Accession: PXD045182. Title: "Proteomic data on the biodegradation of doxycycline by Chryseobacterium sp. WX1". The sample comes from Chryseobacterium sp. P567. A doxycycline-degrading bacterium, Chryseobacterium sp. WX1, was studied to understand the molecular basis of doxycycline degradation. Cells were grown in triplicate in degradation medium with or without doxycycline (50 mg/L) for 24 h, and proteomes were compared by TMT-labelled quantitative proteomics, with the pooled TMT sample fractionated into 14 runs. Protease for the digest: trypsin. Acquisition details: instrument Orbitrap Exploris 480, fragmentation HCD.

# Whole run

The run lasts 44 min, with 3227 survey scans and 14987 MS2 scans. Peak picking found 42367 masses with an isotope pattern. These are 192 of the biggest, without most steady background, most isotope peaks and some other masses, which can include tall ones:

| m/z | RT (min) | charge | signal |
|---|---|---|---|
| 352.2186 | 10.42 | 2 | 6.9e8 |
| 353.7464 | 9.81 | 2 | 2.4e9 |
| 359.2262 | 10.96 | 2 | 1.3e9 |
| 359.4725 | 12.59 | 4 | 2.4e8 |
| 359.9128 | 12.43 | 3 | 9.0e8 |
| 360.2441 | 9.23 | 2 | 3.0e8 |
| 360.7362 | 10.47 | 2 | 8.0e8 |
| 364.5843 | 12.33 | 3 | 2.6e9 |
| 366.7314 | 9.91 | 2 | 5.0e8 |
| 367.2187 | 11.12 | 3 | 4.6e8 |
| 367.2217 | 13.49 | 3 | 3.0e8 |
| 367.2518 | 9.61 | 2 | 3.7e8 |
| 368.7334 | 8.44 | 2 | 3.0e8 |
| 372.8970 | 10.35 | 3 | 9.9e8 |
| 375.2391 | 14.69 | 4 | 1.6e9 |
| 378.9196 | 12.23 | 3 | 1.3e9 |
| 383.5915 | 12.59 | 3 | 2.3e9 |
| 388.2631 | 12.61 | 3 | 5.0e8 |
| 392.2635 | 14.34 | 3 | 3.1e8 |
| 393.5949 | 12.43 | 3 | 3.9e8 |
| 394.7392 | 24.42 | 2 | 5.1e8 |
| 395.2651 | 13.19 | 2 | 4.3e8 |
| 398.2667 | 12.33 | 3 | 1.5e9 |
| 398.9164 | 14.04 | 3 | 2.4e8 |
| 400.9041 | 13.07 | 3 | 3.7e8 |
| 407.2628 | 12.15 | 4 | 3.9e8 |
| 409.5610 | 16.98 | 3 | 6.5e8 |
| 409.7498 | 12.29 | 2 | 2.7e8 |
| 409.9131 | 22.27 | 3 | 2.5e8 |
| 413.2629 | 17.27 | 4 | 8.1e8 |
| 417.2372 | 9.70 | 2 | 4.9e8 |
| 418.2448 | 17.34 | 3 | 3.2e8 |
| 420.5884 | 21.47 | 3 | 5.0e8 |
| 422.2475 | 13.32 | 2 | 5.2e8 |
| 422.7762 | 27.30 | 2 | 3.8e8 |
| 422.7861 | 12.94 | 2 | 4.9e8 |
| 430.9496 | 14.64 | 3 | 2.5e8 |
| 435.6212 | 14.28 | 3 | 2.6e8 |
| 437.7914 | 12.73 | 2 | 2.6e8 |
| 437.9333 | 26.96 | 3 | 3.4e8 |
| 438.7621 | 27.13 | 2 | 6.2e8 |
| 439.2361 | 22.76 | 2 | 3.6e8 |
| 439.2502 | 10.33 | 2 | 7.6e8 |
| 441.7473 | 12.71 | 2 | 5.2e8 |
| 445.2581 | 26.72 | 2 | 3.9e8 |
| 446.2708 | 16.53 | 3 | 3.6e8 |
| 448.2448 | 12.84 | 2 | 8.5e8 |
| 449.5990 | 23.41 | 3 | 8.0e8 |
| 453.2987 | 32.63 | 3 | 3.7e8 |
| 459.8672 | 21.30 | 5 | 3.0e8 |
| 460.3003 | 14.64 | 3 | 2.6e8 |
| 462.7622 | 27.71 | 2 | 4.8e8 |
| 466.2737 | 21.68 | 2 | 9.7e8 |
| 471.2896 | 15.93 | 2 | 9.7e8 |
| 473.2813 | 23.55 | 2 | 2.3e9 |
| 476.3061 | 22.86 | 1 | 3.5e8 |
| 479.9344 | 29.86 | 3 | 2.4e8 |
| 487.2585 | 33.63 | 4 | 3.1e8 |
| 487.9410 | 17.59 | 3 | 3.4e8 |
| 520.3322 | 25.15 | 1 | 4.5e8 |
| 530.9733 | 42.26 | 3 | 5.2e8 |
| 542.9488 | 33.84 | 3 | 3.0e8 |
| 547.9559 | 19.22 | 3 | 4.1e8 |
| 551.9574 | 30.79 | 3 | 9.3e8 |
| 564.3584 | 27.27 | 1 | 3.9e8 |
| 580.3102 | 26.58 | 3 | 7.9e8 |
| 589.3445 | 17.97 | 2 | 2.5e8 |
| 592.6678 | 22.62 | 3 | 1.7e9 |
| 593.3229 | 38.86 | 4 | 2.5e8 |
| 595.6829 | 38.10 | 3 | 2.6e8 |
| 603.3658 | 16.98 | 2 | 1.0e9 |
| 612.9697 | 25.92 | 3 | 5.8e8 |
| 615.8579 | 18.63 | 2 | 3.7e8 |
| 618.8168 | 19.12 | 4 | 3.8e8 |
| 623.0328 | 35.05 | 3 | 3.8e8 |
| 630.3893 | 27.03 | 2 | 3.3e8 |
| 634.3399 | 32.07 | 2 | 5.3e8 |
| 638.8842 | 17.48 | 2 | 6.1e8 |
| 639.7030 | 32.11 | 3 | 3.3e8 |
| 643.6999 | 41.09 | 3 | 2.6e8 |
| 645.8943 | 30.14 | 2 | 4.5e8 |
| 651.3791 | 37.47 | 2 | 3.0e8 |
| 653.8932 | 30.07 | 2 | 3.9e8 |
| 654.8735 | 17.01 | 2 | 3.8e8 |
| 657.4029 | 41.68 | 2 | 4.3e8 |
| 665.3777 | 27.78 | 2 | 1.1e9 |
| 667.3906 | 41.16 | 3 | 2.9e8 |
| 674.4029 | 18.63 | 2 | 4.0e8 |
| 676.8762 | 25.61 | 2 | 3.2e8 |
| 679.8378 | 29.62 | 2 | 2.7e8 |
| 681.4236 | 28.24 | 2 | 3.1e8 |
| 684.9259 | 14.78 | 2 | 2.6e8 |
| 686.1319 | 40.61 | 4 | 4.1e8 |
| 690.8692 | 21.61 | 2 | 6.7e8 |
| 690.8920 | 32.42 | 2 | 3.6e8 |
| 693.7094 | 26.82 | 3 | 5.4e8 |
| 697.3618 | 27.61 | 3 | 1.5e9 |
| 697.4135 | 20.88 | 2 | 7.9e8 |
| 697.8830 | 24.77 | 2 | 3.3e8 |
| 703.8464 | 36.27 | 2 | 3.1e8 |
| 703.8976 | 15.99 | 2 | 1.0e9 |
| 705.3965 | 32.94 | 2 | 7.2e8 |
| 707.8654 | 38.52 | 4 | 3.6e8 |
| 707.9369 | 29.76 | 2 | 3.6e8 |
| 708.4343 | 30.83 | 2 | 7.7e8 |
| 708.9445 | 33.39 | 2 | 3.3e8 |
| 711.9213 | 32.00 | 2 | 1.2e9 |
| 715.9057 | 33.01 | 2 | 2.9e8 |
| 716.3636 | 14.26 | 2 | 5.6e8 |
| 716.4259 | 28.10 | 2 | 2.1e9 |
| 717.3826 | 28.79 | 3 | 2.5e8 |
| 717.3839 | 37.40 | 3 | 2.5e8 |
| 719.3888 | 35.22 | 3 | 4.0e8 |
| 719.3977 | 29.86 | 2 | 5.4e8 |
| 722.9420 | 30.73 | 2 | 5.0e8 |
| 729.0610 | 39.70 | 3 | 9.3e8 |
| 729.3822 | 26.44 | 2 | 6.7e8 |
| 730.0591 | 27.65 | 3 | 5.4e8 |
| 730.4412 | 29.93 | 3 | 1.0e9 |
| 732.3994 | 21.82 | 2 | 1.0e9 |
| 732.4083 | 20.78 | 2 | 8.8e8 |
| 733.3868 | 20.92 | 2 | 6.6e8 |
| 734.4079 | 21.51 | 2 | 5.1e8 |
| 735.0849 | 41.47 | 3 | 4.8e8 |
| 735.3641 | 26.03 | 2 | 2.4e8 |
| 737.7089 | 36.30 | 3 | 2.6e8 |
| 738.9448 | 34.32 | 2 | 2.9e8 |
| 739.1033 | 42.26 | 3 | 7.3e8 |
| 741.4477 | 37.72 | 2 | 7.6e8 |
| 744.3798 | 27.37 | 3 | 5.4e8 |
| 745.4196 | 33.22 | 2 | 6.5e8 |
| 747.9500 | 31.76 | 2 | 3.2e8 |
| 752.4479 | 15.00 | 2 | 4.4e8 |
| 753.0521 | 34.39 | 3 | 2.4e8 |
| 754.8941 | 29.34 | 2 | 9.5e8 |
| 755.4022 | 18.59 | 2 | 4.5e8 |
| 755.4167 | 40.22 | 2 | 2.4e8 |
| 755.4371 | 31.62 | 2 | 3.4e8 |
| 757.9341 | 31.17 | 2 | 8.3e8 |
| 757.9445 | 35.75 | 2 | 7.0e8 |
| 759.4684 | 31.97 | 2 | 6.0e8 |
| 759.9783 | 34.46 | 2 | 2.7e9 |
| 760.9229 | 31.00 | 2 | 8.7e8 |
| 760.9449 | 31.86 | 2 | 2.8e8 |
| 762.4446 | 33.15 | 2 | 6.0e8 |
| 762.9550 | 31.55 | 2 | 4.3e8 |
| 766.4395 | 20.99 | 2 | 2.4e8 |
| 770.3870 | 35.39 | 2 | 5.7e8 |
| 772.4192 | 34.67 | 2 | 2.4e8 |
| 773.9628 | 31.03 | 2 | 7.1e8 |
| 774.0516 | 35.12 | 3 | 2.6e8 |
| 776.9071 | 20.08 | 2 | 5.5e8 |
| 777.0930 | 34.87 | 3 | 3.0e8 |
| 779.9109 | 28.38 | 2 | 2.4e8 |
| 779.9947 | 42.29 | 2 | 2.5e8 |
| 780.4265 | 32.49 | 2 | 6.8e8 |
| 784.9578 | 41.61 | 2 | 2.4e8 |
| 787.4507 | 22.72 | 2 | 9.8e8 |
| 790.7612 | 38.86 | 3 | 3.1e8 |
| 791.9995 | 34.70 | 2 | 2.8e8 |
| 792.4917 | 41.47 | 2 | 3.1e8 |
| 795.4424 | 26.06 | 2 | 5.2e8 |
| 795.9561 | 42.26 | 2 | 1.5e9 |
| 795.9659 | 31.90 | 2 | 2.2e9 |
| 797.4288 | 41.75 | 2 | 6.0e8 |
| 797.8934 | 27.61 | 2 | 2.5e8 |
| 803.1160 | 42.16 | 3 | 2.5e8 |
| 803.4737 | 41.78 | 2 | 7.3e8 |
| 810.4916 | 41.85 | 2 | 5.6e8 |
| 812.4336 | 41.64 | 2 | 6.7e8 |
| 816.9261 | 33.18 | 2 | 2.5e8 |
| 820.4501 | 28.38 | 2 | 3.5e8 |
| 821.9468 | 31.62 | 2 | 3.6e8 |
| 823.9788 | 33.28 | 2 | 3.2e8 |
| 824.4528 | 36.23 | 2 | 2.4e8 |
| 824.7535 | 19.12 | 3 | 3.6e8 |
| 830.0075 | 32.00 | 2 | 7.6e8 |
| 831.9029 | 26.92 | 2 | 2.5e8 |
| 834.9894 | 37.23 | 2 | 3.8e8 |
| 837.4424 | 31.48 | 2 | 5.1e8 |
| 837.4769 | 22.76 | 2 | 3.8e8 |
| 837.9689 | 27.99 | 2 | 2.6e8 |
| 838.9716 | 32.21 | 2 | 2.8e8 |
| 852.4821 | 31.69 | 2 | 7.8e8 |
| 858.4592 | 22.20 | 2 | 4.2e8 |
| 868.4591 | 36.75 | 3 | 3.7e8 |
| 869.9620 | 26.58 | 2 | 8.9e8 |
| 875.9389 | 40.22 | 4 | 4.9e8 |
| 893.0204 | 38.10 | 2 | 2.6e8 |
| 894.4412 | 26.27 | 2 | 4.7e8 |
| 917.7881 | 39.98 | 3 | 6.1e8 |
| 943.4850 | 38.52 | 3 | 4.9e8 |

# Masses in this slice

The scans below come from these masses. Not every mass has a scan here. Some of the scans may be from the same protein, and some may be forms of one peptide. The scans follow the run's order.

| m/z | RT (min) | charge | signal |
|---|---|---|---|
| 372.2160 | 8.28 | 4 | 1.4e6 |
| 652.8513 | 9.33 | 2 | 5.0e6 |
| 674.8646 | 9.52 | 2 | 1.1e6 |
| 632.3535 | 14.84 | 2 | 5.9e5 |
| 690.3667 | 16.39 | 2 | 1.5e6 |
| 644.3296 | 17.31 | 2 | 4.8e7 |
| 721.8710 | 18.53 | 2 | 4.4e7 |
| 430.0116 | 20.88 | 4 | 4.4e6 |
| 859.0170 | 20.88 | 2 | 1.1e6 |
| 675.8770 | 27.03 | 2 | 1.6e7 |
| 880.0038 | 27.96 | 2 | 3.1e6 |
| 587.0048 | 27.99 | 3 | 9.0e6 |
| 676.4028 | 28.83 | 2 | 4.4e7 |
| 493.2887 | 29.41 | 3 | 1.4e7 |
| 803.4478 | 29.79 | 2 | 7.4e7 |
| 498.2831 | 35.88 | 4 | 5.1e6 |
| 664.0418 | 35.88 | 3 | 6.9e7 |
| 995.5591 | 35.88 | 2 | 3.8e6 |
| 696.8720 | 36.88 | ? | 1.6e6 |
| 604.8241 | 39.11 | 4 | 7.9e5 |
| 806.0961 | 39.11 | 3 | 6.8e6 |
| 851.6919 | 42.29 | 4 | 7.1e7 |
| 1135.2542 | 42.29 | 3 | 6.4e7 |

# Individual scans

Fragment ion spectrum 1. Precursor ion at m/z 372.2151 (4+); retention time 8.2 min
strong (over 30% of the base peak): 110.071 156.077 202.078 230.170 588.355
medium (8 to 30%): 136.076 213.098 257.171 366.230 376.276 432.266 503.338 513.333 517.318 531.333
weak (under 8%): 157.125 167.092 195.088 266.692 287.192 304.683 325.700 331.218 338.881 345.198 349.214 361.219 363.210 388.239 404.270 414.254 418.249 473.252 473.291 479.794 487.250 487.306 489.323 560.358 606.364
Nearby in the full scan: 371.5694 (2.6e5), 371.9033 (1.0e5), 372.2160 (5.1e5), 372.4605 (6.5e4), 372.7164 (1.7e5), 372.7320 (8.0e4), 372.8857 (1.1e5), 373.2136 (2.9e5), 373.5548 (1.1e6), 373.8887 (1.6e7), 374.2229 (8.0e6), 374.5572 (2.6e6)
Candidates, best first: {"DK[TMT6plex]YEAHHK[TMT6plex]": "possible"}
Source protein: Chaperone protein ClpB (clpB, A0A411DSM7, Chryseobacterium indologenes), if the peptide is right
Identified fragments:
| m/z | ion |
|---|---|
| 110.07 | H immonium |
| 136.08 | Y immonium |
| 230.17 | cleaved tag |
| 257.17 | y2 2+ |
| 325.70 | y3 2+ |
| 361.22 | y4 2+ |
| 376.28 | y1 |
| 473.29 | b2 |
| 487.25 | b6 2+ |
| 513.33 | y2 |

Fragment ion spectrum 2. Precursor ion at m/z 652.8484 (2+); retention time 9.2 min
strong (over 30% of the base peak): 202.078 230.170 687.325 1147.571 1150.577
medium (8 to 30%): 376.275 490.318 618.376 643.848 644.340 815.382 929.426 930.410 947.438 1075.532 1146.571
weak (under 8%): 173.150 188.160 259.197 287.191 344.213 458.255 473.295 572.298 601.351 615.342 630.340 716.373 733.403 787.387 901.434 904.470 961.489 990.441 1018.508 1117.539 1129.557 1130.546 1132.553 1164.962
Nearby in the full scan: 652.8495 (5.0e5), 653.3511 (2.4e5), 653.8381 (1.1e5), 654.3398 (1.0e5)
Candidates, best first: {"[TMT6plex]-GGGGNDQNK[TMT6plex]": "confident"}
Source protein: Tetratricopeptide repeat protein (EU348_03845, A0A411DJ16, Chryseobacterium indologenes)
Identified fragments:
| m/z | ion |
|---|---|
| 230.17 | cleaved tag |
| 259.20 | a1 |
| 287.19 | b1 |
| 344.21 | b2 |
| 376.28 | y1 |
| 458.26 | b4 |
| 473.30 | y2-NH3 |
| 490.32 | y2 |
| 572.30 | b5 |
| 601.35 | y3-NH3 |
| 618.38 | y3 |
| 643.85 | precursor-H2O 2+ |
| 644.34 | precursor-NH3 2+ |
| 687.33 | b6 |
| 716.37 | y4-NH3 |
| 733.40 | y4 |
| 787.39 | a7 |
| 815.38 | b7 |
| 901.43 | a8 |
| 904.47 | y6 |
| 929.43 | b8 |
| 961.49 | y7 |
| 1018.51 | y8 |

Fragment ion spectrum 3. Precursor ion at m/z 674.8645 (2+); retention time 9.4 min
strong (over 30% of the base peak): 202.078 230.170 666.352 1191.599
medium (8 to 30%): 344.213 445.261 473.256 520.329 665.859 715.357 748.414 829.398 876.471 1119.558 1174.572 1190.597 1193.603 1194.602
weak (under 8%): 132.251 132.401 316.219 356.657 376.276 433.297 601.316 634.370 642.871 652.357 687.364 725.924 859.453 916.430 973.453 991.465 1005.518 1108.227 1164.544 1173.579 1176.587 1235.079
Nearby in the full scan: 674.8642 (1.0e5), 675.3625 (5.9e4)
Candidates, best first: {"[TMT6plex]-NEQNNSGK[TMT6plex]": "confident"}
Source protein: Tetratricopeptide repeat protein (EU348_03845, A0A411DJ16, Chryseobacterium indologenes)
Identified fragments:
| m/z | ion |
|---|---|
| 230.17 | cleaved tag |
| 316.22 | a1 |
| 344.21 | b1 |
| 376.28 | y1 |
| 433.30 | y2 |
| 445.26 | a2 |
| 473.26 | b2 |
| 520.33 | y3 |
| 601.32 | b3 |
| 634.37 | y4 |
| 665.86 | precursor-H2O 2+ |
| 666.35 | precursor-NH3 2+ |
| 687.36 | a4 |
| 715.36 | b4 |
| 748.41 | y5 |
| 829.40 | b5 |
| 859.45 | y6-NH3 |
| 876.47 | y6 |
| 916.43 | b6 |
| 973.45 | b7 |
| 1005.52 | y7 |

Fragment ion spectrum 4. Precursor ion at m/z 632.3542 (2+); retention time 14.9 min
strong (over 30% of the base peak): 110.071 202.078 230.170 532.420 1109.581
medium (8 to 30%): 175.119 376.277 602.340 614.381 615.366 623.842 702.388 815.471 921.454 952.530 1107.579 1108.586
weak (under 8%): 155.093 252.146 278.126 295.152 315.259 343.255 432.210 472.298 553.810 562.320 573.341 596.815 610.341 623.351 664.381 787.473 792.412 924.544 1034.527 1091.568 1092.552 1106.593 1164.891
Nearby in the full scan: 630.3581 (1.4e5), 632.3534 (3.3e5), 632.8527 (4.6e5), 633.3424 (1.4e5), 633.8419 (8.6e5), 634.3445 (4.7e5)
Candidates, best first: {"[TMT6plex]-LETELHHR": "confident"}
Source protein: a variant or close relative of Chaperone protein ClpB (clpB, A0A411DSM7, Chryseobacterium indologenes)
Identified fragments:
| m/z | ion |
|---|---|
| 110.07 | H immonium |
| 175.12 | y1 |
| 230.17 | cleaved tag |
| 295.15 | y2-NH3 |
| 315.26 | a1 |
| 343.26 | b1 |
| 432.21 | y3-NH3 |
| 472.30 | b2 |
| 562.32 | y4 |
| 573.34 | b3 |
| 623.35 | precursor-H2O 2+ |
| 623.84 | precursor-NH3 2+ |
| 702.39 | b4 |
| 787.47 | a5 |
| 792.41 | y6 |
| 815.47 | b5 |
| 921.45 | y7 |
| 952.53 | b6 |

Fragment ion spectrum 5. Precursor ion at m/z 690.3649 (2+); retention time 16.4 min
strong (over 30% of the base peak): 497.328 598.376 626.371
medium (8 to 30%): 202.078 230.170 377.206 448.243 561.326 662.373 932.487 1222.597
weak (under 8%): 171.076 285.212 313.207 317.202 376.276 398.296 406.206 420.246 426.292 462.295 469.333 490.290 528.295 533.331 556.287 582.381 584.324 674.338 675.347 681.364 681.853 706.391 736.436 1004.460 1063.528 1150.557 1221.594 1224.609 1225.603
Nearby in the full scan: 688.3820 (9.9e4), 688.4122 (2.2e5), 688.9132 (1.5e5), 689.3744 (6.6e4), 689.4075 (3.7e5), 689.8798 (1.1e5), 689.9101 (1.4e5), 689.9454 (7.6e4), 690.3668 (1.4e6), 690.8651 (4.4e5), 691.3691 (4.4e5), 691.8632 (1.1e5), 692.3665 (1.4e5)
Candidates, best first: {"[TMT6plex]-SMPESNEK[TMT6plex]": "possible"}
Source protein: Tetratricopeptide repeat protein (EU348_03845, A0A411DJ16, Chryseobacterium indologenes), if the peptide is right
Identified fragments:
| m/z | ion |
|---|---|
| 230.17 | cleaved tag |
| 317.20 | b1 |
| 376.28 | y1 |
| 420.25 | a2 |
| 448.24 | b2 |
| 674.34 | b4 |
| 681.36 | precursor-H2O 2+ |
| 681.85 | precursor-NH3 2+ |
| 706.39 | y4 |
| 932.49 | y6 |
| 1004.46 | b7 |
| 1063.53 | y7 |

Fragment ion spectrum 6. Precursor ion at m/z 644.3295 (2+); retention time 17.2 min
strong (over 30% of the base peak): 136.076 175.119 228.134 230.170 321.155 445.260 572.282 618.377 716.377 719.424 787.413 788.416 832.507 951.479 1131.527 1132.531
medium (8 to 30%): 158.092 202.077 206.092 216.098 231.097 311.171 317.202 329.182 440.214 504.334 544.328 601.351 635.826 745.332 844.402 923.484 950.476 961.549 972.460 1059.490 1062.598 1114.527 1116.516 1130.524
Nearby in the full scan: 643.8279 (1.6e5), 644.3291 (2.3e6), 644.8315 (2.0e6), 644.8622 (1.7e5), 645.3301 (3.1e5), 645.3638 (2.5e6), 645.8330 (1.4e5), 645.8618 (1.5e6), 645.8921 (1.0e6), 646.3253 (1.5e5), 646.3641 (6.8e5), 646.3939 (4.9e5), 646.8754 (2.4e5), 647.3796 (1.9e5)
Candidates, best first: {"[TMT6plex]-SQVGDAYYR": "confident"}
Source protein: SPFH domain-containing protein (EU348_08220, A0A411DLC5, Chryseobacterium indologenes)
Identified fragments:
| m/z | ion |
|---|---|
| 136.08 | Y immonium |
| 158.09 | y1-NH3 |
| 175.12 | y1 |
| 228.13 | int QV |
| 230.17 | cleaved tag |
| 317.20 | b1 |
| 321.16 | y2-NH3 |
| 445.26 | b2 |
| 544.33 | b3 |
| 572.28 | y4 |
| 601.35 | b4 |
| 716.38 | b5 |
| 787.41 | b6 |
| 950.48 | b7 |

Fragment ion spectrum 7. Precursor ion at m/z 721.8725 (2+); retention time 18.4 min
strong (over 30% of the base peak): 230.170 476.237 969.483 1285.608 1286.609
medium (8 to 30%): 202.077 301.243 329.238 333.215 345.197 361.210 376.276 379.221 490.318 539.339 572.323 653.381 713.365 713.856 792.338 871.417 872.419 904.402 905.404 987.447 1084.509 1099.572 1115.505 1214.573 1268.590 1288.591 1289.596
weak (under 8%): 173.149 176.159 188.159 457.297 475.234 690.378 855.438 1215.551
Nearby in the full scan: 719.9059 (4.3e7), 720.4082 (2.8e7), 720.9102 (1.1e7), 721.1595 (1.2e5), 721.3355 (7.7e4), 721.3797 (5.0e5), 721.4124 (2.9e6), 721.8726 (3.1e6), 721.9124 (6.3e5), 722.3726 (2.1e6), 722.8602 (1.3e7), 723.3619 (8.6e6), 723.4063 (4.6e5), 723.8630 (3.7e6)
Candidates, best first: {"[TMT6plex]-VQDGC[Carbamidomethyl]DYK[TMT6plex]": "confident"}
Source protein: Threonylcarbamoyladenosine tRNA methylthiotransferase MtaB (mtaB, A0AAD1DXD4, Chryseobacterium indologenes)
Identified fragments:
| m/z | ion |
|---|---|
| 230.17 | cleaved tag |
| 301.24 | a1 |
| 329.24 | b1 |
| 376.28 | y1 |
| 457.30 | b2 |
| 539.34 | y2 |
| 572.32 | b3 |
| 871.42 | y5 |
| 904.40 | b6 |

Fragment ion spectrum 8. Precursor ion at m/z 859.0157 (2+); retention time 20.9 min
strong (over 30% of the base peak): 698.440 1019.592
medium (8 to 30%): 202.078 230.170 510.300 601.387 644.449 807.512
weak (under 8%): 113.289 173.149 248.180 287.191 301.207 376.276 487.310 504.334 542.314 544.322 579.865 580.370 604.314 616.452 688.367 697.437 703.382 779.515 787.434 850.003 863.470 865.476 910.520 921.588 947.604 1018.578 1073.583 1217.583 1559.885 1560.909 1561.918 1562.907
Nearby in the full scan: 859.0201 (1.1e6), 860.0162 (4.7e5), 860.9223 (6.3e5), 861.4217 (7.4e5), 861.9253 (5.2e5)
Candidates, best first: {"[TMT6plex]-GK[TMT6plex]YPDPPQK[TMT6plex]": "confident"}
Source protein: SPFH domain-containing protein (EU348_08220, A0A411DLC5, Chryseobacterium indologenes)
Identified fragments:
| m/z | ion |
|---|---|
| 230.17 | cleaved tag |
| 287.19 | b1 |
| 376.28 | y1 |
| 487.31 | y2-NH3 |
| 504.33 | y2 |
| 510.30 | b5 2+ |
| 601.39 | y3 |
| 616.45 | a2 |
| 644.45 | b2 |
| 698.44 | y4 |
| 779.52 | a3 |
| 807.51 | b3 |
| 850.00 | precursor-H2O 2+ |
| 910.52 | y6 |
| 1019.59 | b5 |
| 1073.58 | y7 |

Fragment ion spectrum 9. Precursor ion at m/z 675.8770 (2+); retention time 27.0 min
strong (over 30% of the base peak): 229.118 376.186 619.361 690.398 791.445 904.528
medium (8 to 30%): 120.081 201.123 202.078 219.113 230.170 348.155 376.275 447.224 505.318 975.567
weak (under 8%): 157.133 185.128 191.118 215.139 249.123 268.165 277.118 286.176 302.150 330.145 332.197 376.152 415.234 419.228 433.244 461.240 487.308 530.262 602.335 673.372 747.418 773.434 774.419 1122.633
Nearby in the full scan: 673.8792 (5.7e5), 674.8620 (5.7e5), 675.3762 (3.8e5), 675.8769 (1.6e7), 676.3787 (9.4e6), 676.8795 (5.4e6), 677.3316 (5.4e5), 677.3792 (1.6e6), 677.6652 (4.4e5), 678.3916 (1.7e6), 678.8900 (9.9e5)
Candidates, best first: {"VEFAITANEK[TMT6plex]": "confident"}
Source protein: OmpA family protein (EU348_16820, A0A411DQU0, Chryseobacterium indologenes)
Identified fragments:
| m/z | ion |
|---|---|
| 120.08 | F immonium |
| 157.13 | int AI-CO |
| 185.13 | int AI |
| 191.12 | int FA-CO |
| 201.12 | a2 |
| 215.14 | int IT |
| 219.11 | int FA |
| 229.12 | b2 |
| 230.17 | cleaved tag |
| 249.12 | int EF-CO |
| 268.17 | int AIT-H2O |
| 277.12 | int EF |
| 286.18 | int AIT |
| 330.15 | int EFA-H2O |
| 332.20 | int FAI |
| 348.16 | int EFA |
| 376.19 | b3 |
| 376.28 | y1 |
| 419.23 | a4 |
| 433.24 | int FAIT |
| 447.22 | b4 |
| 461.24 | int EFAI |
| 487.31 | y2-H2O |
| 505.32 | y2 |
| 602.34 | y3-NH3 |
| 619.36 | y3 |
| 673.37 | y4-NH3 |
| 690.40 | y4 |
| 773.43 | y5-H2O |
| 774.42 | y5-NH3 |
| 791.45 | y5 |
| 904.53 | y6 |
| 975.57 | y7 |
| 1122.63 | y8 |

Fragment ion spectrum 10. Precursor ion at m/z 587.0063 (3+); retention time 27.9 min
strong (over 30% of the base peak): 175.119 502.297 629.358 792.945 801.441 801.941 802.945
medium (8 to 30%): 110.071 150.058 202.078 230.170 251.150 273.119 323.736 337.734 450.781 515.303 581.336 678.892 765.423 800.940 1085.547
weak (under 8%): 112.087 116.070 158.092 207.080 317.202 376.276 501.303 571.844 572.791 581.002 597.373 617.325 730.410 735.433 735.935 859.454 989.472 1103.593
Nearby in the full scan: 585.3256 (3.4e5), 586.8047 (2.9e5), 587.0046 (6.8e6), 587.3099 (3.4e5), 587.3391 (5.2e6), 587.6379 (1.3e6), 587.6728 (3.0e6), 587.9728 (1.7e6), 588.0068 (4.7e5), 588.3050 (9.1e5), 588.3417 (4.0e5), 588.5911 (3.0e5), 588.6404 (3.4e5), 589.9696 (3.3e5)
Candidates, best first: {"[TMT6plex]-SK[TMT6plex]PEELDVLDR": "confident"}
Source protein: Chaperone protein ClpB (clpB, A0A411DSM7, Chryseobacterium indologenes)
Identified fragments:
| m/z | ion |
|---|---|
| 112.09 | R-NH3 immonium |
| 158.09 | y1-NH3 |
| 175.12 | y1 |
| 230.17 | cleaved tag |
| 273.12 | y2-NH3 |
| 317.20 | b1 |
| 337.73 | b2 2+ |
| 450.78 | b4 2+ |
| 502.30 | y4 |
| 515.30 | b5 2+ |
| 571.84 | b6 2+ |
| 581.00 | precursor-H2O 3+ |
| 581.34 | precursor-H2O 3+ 13C |
| 617.33 | y5 |
| 629.36 | b7 2+ |
| 678.89 | b8 2+ |
| 730.41 | y6 |
| 735.43 | b9 2+ |
| 735.94 | b9 2+ 13C |
| 792.95 | b10 2+ |
| 859.45 | y7 |
| 1085.55 | y9 |

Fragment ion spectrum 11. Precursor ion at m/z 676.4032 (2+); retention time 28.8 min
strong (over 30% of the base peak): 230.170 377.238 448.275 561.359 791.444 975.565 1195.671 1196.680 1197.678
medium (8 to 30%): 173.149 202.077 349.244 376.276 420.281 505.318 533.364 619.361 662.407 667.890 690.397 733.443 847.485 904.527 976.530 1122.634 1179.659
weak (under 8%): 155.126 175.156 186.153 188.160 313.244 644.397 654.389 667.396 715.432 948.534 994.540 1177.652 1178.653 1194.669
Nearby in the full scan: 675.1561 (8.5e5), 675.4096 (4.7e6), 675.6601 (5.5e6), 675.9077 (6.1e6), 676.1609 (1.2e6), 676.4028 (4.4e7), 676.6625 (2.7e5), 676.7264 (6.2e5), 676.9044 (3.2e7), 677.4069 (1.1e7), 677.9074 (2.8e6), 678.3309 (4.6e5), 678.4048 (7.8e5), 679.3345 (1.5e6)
Relative to scan 9, the neutral mass is about 1.05 Da heavier. Shared peaks include scan 9's y1, y2, y3, y4, y5, y6 and y7. Shifted by that mass: scan 9's b3 to 377.24 (b1 here), b4 to 448.28 (b2 here).
Candidates, best first: {"[TMT6plex]-FAITANEK[TMT6plex]": "confident"}
Source protein: OmpA family protein (EU348_16820, A0A411DQU0, Chryseobacterium indologenes)
Identified fragments:
| m/z | ion |
|---|---|
| 230.17 | cleaved tag |
| 349.24 | a1 |
| 376.28 | y1 |
| 377.24 | b1 |
| 420.28 | a2 |
| 448.28 | b2 |
| 505.32 | y2 |
| 533.36 | a3 |
| 561.36 | b3 |
| 619.36 | y3 |
| 644.40 | b4-H2O |
| 662.41 | b4 |
| 667.40 | precursor-H2O 2+ |
| 667.89 | precursor-NH3 2+ |
| 690.40 | y4 |
| 715.43 | b5-H2O |
| 733.44 | b5 |
| 791.44 | y5 |
| 847.49 | b6 |
| 904.53 | y6 |
| 948.53 | a7 |
| 975.57 | y7 |
| 976.53 | b7 |

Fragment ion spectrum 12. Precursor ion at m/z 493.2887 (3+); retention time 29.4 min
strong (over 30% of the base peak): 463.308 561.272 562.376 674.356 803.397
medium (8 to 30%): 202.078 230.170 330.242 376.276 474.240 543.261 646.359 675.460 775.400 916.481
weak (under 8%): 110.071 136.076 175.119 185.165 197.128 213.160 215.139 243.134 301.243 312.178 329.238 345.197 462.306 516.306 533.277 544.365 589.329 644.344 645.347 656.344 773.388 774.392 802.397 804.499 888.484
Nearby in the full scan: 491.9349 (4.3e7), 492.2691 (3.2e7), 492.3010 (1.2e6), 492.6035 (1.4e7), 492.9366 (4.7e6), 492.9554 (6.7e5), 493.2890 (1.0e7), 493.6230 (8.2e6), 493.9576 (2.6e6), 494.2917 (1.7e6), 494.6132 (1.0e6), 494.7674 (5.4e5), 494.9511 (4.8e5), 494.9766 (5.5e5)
Candidates, best first: {"[TMT6plex]-DESIELVSK[TMT6plex]": "confident"}
Source protein: Threonylcarbamoyladenosine tRNA methylthiotransferase MtaB (mtaB, A0AAD1DXD4, Chryseobacterium indologenes)
Identified fragments:
| m/z | ion |
|---|---|
| 185.17 | int LV-CO |
| 213.16 | int LV |
| 215.14 | int IE-CO |
| 230.17 | cleaved tag |
| 243.13 | int IE |
| 345.20 | b1 |
| 376.28 | y1 |
| 463.31 | y2 |
| 474.24 | b2 |
| 533.28 | a3 |
| 543.26 | b3-H2O |
| 544.37 | y3-H2O |
| 561.27 | b3 |
| 562.38 | y3 |
| 646.36 | a4 |
| 656.34 | b4-H2O |
| 674.36 | b4 |
| 675.46 | y4 |
| 775.40 | a5 |
| 803.40 | b5 |
| 804.50 | y5 |
| 888.48 | a6 |
| 916.48 | b6 |

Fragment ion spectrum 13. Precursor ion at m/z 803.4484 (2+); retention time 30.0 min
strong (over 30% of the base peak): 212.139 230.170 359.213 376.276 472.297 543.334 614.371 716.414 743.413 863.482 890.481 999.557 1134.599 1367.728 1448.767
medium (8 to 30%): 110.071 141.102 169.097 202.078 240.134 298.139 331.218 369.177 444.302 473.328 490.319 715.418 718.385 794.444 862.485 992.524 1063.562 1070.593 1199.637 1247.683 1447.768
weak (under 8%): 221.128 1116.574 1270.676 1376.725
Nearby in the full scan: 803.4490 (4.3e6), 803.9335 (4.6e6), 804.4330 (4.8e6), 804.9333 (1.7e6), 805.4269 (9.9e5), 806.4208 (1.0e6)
Candidates, best first: {"[TMT6plex]-EIAAEFPENK[TMT6plex]": "confident"}
Source protein: GTPase Obg (obgE, A0A1Z3VX98, Chryseobacterium indologenes)
Identified fragments:
| m/z | ion |
|---|---|
| 230.17 | cleaved tag |
| 331.22 | a1 |
| 359.21 | b1 |
| 376.28 | y1 |
| 444.30 | a2 |
| 472.30 | b2 |
| 490.32 | y2 |
| 543.33 | b3 |
| 614.37 | b4 |
| 715.42 | a5 |
| 716.41 | y4 |
| 743.41 | b5 |
| 794.44 | precursor-H2O 2+ |
| 862.49 | a6 |
| 863.48 | y5 |
| 890.48 | b6 |
| 992.52 | y6 |
| 1063.56 | y7 |
| 1116.57 | b8 |
| 1134.60 | y8 |
| 1247.68 | y9 |

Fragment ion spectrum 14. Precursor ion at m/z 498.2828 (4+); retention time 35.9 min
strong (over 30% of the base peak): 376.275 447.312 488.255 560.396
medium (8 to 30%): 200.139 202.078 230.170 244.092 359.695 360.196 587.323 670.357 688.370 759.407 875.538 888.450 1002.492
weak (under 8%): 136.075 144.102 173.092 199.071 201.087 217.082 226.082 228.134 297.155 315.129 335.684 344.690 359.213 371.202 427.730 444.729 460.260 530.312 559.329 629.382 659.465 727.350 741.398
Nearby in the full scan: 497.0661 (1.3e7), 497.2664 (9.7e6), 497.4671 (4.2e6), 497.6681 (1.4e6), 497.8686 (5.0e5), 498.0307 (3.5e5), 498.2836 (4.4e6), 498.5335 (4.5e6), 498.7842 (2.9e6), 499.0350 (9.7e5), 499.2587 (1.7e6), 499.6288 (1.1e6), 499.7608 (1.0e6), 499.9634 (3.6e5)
Candidates, best first: {"[TMT6plex]-EEVTAENISEVIAK[TMT6plex]": "confident"}
Source protein: Chaperone protein ClpB (clpB, A0A411DSM7, Chryseobacterium indologenes)
Identified fragments:
| m/z | ion |
|---|---|
| 173.09 | int TA |
| 199.07 | int SE-H2O |
| 200.14 | int NI-CO |
| 201.09 | int AE |
| 217.08 | int SE |
| 226.08 | int EN-H2O |
| 228.13 | int NI |
| 230.17 | cleaved tag |
| 244.09 | int EN |
| 315.13 | int AEN |
| 359.21 | b1 |
| 376.28 | y1 |
| 447.31 | y2 |
| 460.26 | a2 |
| 488.26 | b2 |
| 559.33 | a3 |
| 560.40 | y3 |
| 587.32 | b3 |
| 659.47 | y4 |
| 670.36 | b4-H2O |
| 688.37 | b4 |
| 741.40 | b5-H2O |
| 759.41 | b5 |
| 875.54 | y6 |
| 888.45 | b6 |
| 1002.49 | b7 |

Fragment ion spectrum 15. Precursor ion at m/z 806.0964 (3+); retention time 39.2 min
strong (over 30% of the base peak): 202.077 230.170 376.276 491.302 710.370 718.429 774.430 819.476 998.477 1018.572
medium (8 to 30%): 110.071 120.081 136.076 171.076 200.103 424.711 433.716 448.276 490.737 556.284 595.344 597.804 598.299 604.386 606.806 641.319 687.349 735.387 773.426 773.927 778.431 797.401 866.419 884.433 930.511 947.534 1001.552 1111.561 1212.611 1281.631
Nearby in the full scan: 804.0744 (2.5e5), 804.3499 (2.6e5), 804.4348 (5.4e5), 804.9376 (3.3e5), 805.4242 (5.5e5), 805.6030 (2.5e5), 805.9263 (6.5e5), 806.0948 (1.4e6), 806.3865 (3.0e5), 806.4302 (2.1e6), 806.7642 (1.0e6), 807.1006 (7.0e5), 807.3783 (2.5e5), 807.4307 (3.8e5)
Candidates, best first: {"[TMT6plex]-FAFDSSNLTSVAQTNLDK[TMT6plex]": "confident"}
Source protein: OmpA family protein (EU348_16820, A0A411DQU0, Chryseobacterium indologenes)
Identified fragments:
| m/z | ion |
|---|---|
| 120.08 | F immonium |
| 200.10 | int AQ |
| 230.17 | cleaved tag |
| 376.28 | y1 |
| 448.28 | b2 |
| 491.30 | y2 |
| 595.34 | b3 |
| 604.39 | y3 |
| 710.37 | b4 |
| 718.43 | y4 |
| 797.40 | b5 |
| 819.48 | y5 |
| 866.42 | b6-H2O |
| 884.43 | b6 |
| 930.51 | y6-NH3 |
| 947.53 | y6 |
| 998.48 | b7 |
| 1001.55 | y7-NH3 |
| 1018.57 | y7 |
| 1111.56 | b8 |
| 1212.61 | b9 |
| 1281.63 | b10-H2O |

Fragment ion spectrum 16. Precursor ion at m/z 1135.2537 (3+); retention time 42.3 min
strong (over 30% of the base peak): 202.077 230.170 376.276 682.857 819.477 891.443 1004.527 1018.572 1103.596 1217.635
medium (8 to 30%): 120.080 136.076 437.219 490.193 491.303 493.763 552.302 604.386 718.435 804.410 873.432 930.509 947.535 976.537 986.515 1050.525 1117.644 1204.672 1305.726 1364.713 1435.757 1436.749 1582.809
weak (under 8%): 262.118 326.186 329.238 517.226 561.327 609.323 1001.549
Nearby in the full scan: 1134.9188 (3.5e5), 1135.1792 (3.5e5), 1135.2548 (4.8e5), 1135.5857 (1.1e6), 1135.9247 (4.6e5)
Compared with scan 15, the neutral mass is about 987.47 Da heavier. The peaks in common include scan 15's y1, y2, y3, y4, y5, y6 and y7. Shifted by that mass: that scan's b3 to 1582.81 (b12 here).
Candidates, best first: {"[TMT6plex]-VTMNESIVNFAFDSSNLTSVAQTNLDK[TMT6plex]": "confident"}
Source protein: OmpA family protein (EU348_16820, A0A411DQU0, Chryseobacterium indologenes)
Identified fragments:
| m/z | ion |
|---|---|
| 120.08 | F immonium |
| 230.17 | cleaved tag |
| 262.12 | int NF |
| 329.24 | b1 |
| 376.28 | y1 |
| 491.30 | y2 |
| 561.33 | b3 |
| 604.39 | y3 |
| 718.44 | y4 |
| 804.41 | b5 |
| 819.48 | y5 |
| 873.43 | b6-H2O |
| 891.44 | b6 |
| 930.51 | y6-NH3 |
| 947.54 | y6 |
| 976.54 | a7 |
| 986.52 | b7-H2O |
| 1001.55 | y7-NH3 |
| 1004.53 | b7 |
| 1018.57 | y7 |
| 1103.60 | b8 |
| 1117.64 | y8 |
| 1204.67 | y9 |
| 1217.64 | b9 |
| 1305.73 | y10 |
| 1364.71 | b10 |
| 1582.81 | b12 |

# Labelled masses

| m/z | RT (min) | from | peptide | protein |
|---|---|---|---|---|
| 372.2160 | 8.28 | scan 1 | DK[TMT6plex]YEAHHK[TMT6plex] (only a guess) | clpB, if the peptide is right |
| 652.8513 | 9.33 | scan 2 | [TMT6plex]-GGGGNDQNK[TMT6plex] | Tetratricopeptide repeat protein (A0A411DJ16) |
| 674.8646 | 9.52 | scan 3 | [TMT6plex]-NEQNNSGK[TMT6plex] | Tetratricopeptide repeat protein (A0A411DJ16) |
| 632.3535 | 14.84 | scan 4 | [TMT6plex]-LETELHHR | a variant or close relative of clpB |
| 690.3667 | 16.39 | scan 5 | [TMT6plex]-SMPESNEK[TMT6plex] (uncertain) | Tetratricopeptide repeat protein (A0A411DJ16), if the peptide is right |
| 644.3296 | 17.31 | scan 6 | [TMT6plex]-SQVGDAYYR | SPFH domain-containing protein (A0A411DLC5) |
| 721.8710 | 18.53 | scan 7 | [TMT6plex]-VQDGC[Carbamidomethyl]DYK[TMT6plex] | mtaB |
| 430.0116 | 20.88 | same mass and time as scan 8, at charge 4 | [TMT6plex]-GK[TMT6plex]YPDPPQK[TMT6plex] | SPFH domain-containing protein (A0A411DLC5) |
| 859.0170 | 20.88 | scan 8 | [TMT6plex]-GK[TMT6plex]YPDPPQK[TMT6plex] | SPFH domain-containing protein (A0A411DLC5) |
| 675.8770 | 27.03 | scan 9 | VEFAITANEK[TMT6plex] | OmpA family protein (A0A411DQU0) |
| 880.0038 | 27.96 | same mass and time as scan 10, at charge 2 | [TMT6plex]-SK[TMT6plex]PEELDVLDR | clpB |
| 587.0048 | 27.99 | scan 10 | [TMT6plex]-SK[TMT6plex]PEELDVLDR | clpB |
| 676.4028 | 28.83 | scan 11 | [TMT6plex]-FAITANEK[TMT6plex] | OmpA family protein (A0A411DQU0) |
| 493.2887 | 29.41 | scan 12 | [TMT6plex]-DESIELVSK[TMT6plex] | mtaB |
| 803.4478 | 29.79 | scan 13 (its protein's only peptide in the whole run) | [TMT6plex]-EIAAEFPENK[TMT6plex] | obgE (rests on one peptide) |
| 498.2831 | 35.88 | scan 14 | [TMT6plex]-EEVTAENISEVIAK[TMT6plex] | clpB |
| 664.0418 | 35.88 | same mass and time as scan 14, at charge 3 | [TMT6plex]-EEVTAENISEVIAK[TMT6plex] | clpB |
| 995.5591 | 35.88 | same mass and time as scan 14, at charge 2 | [TMT6plex]-EEVTAENISEVIAK[TMT6plex] | clpB |
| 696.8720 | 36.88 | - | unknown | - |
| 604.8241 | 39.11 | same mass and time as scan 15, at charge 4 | [TMT6plex]-FAFDSSNLTSVAQTNLDK[TMT6plex] | OmpA family protein (A0A411DQU0) |
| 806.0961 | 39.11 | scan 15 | [TMT6plex]-FAFDSSNLTSVAQTNLDK[TMT6plex] | OmpA family protein (A0A411DQU0) |
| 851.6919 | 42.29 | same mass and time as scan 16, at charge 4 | [TMT6plex]-VTMNESIVNFAFDSSNLTSVAQTNLDK[TMT6plex] | OmpA family protein (A0A411DQU0) |
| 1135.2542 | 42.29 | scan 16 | [TMT6plex]-VTMNESIVNFAFDSSNLTSVAQTNLDK[TMT6plex] | OmpA family protein (A0A411DQU0) |

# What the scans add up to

- Scans 2 and 3: 2 peptides of Tetratricopeptide repeat protein (EU348_03845, A0A411DJ16, Chryseobacterium indologenes). These scans cover residues 152-168 of its 247 residues. Scan 5 may belong here too.
- Scans 4, 10 and 14: 3 peptides of Chaperone protein ClpB (clpB, A0A411DSM7, Chryseobacterium indologenes) or of its close relatives. Scan 1 may belong here too.
- Scans 6 and 8: 2 peptides of SPFH domain-containing protein (EU348_08220, A0A411DLC5, Chryseobacterium indologenes). These scans cover residues 93-101 and 300-308 of its 312 residues.
- Scans 7 and 12: 2 peptides of Threonylcarbamoyladenosine tRNA methylthiotransferase MtaB (mtaB, A0AAD1DXD4, Chryseobacterium indologenes). These scans cover residues 152-159 and 247-255 of its 448 residues.
- Scans 9, 11, 15 and 16: 4 peptides of OmpA family protein (EU348_16820, A0A411DQU0, Chryseobacterium indologenes). These scans cover residues 106-132 and 211-220 of its 229 residues.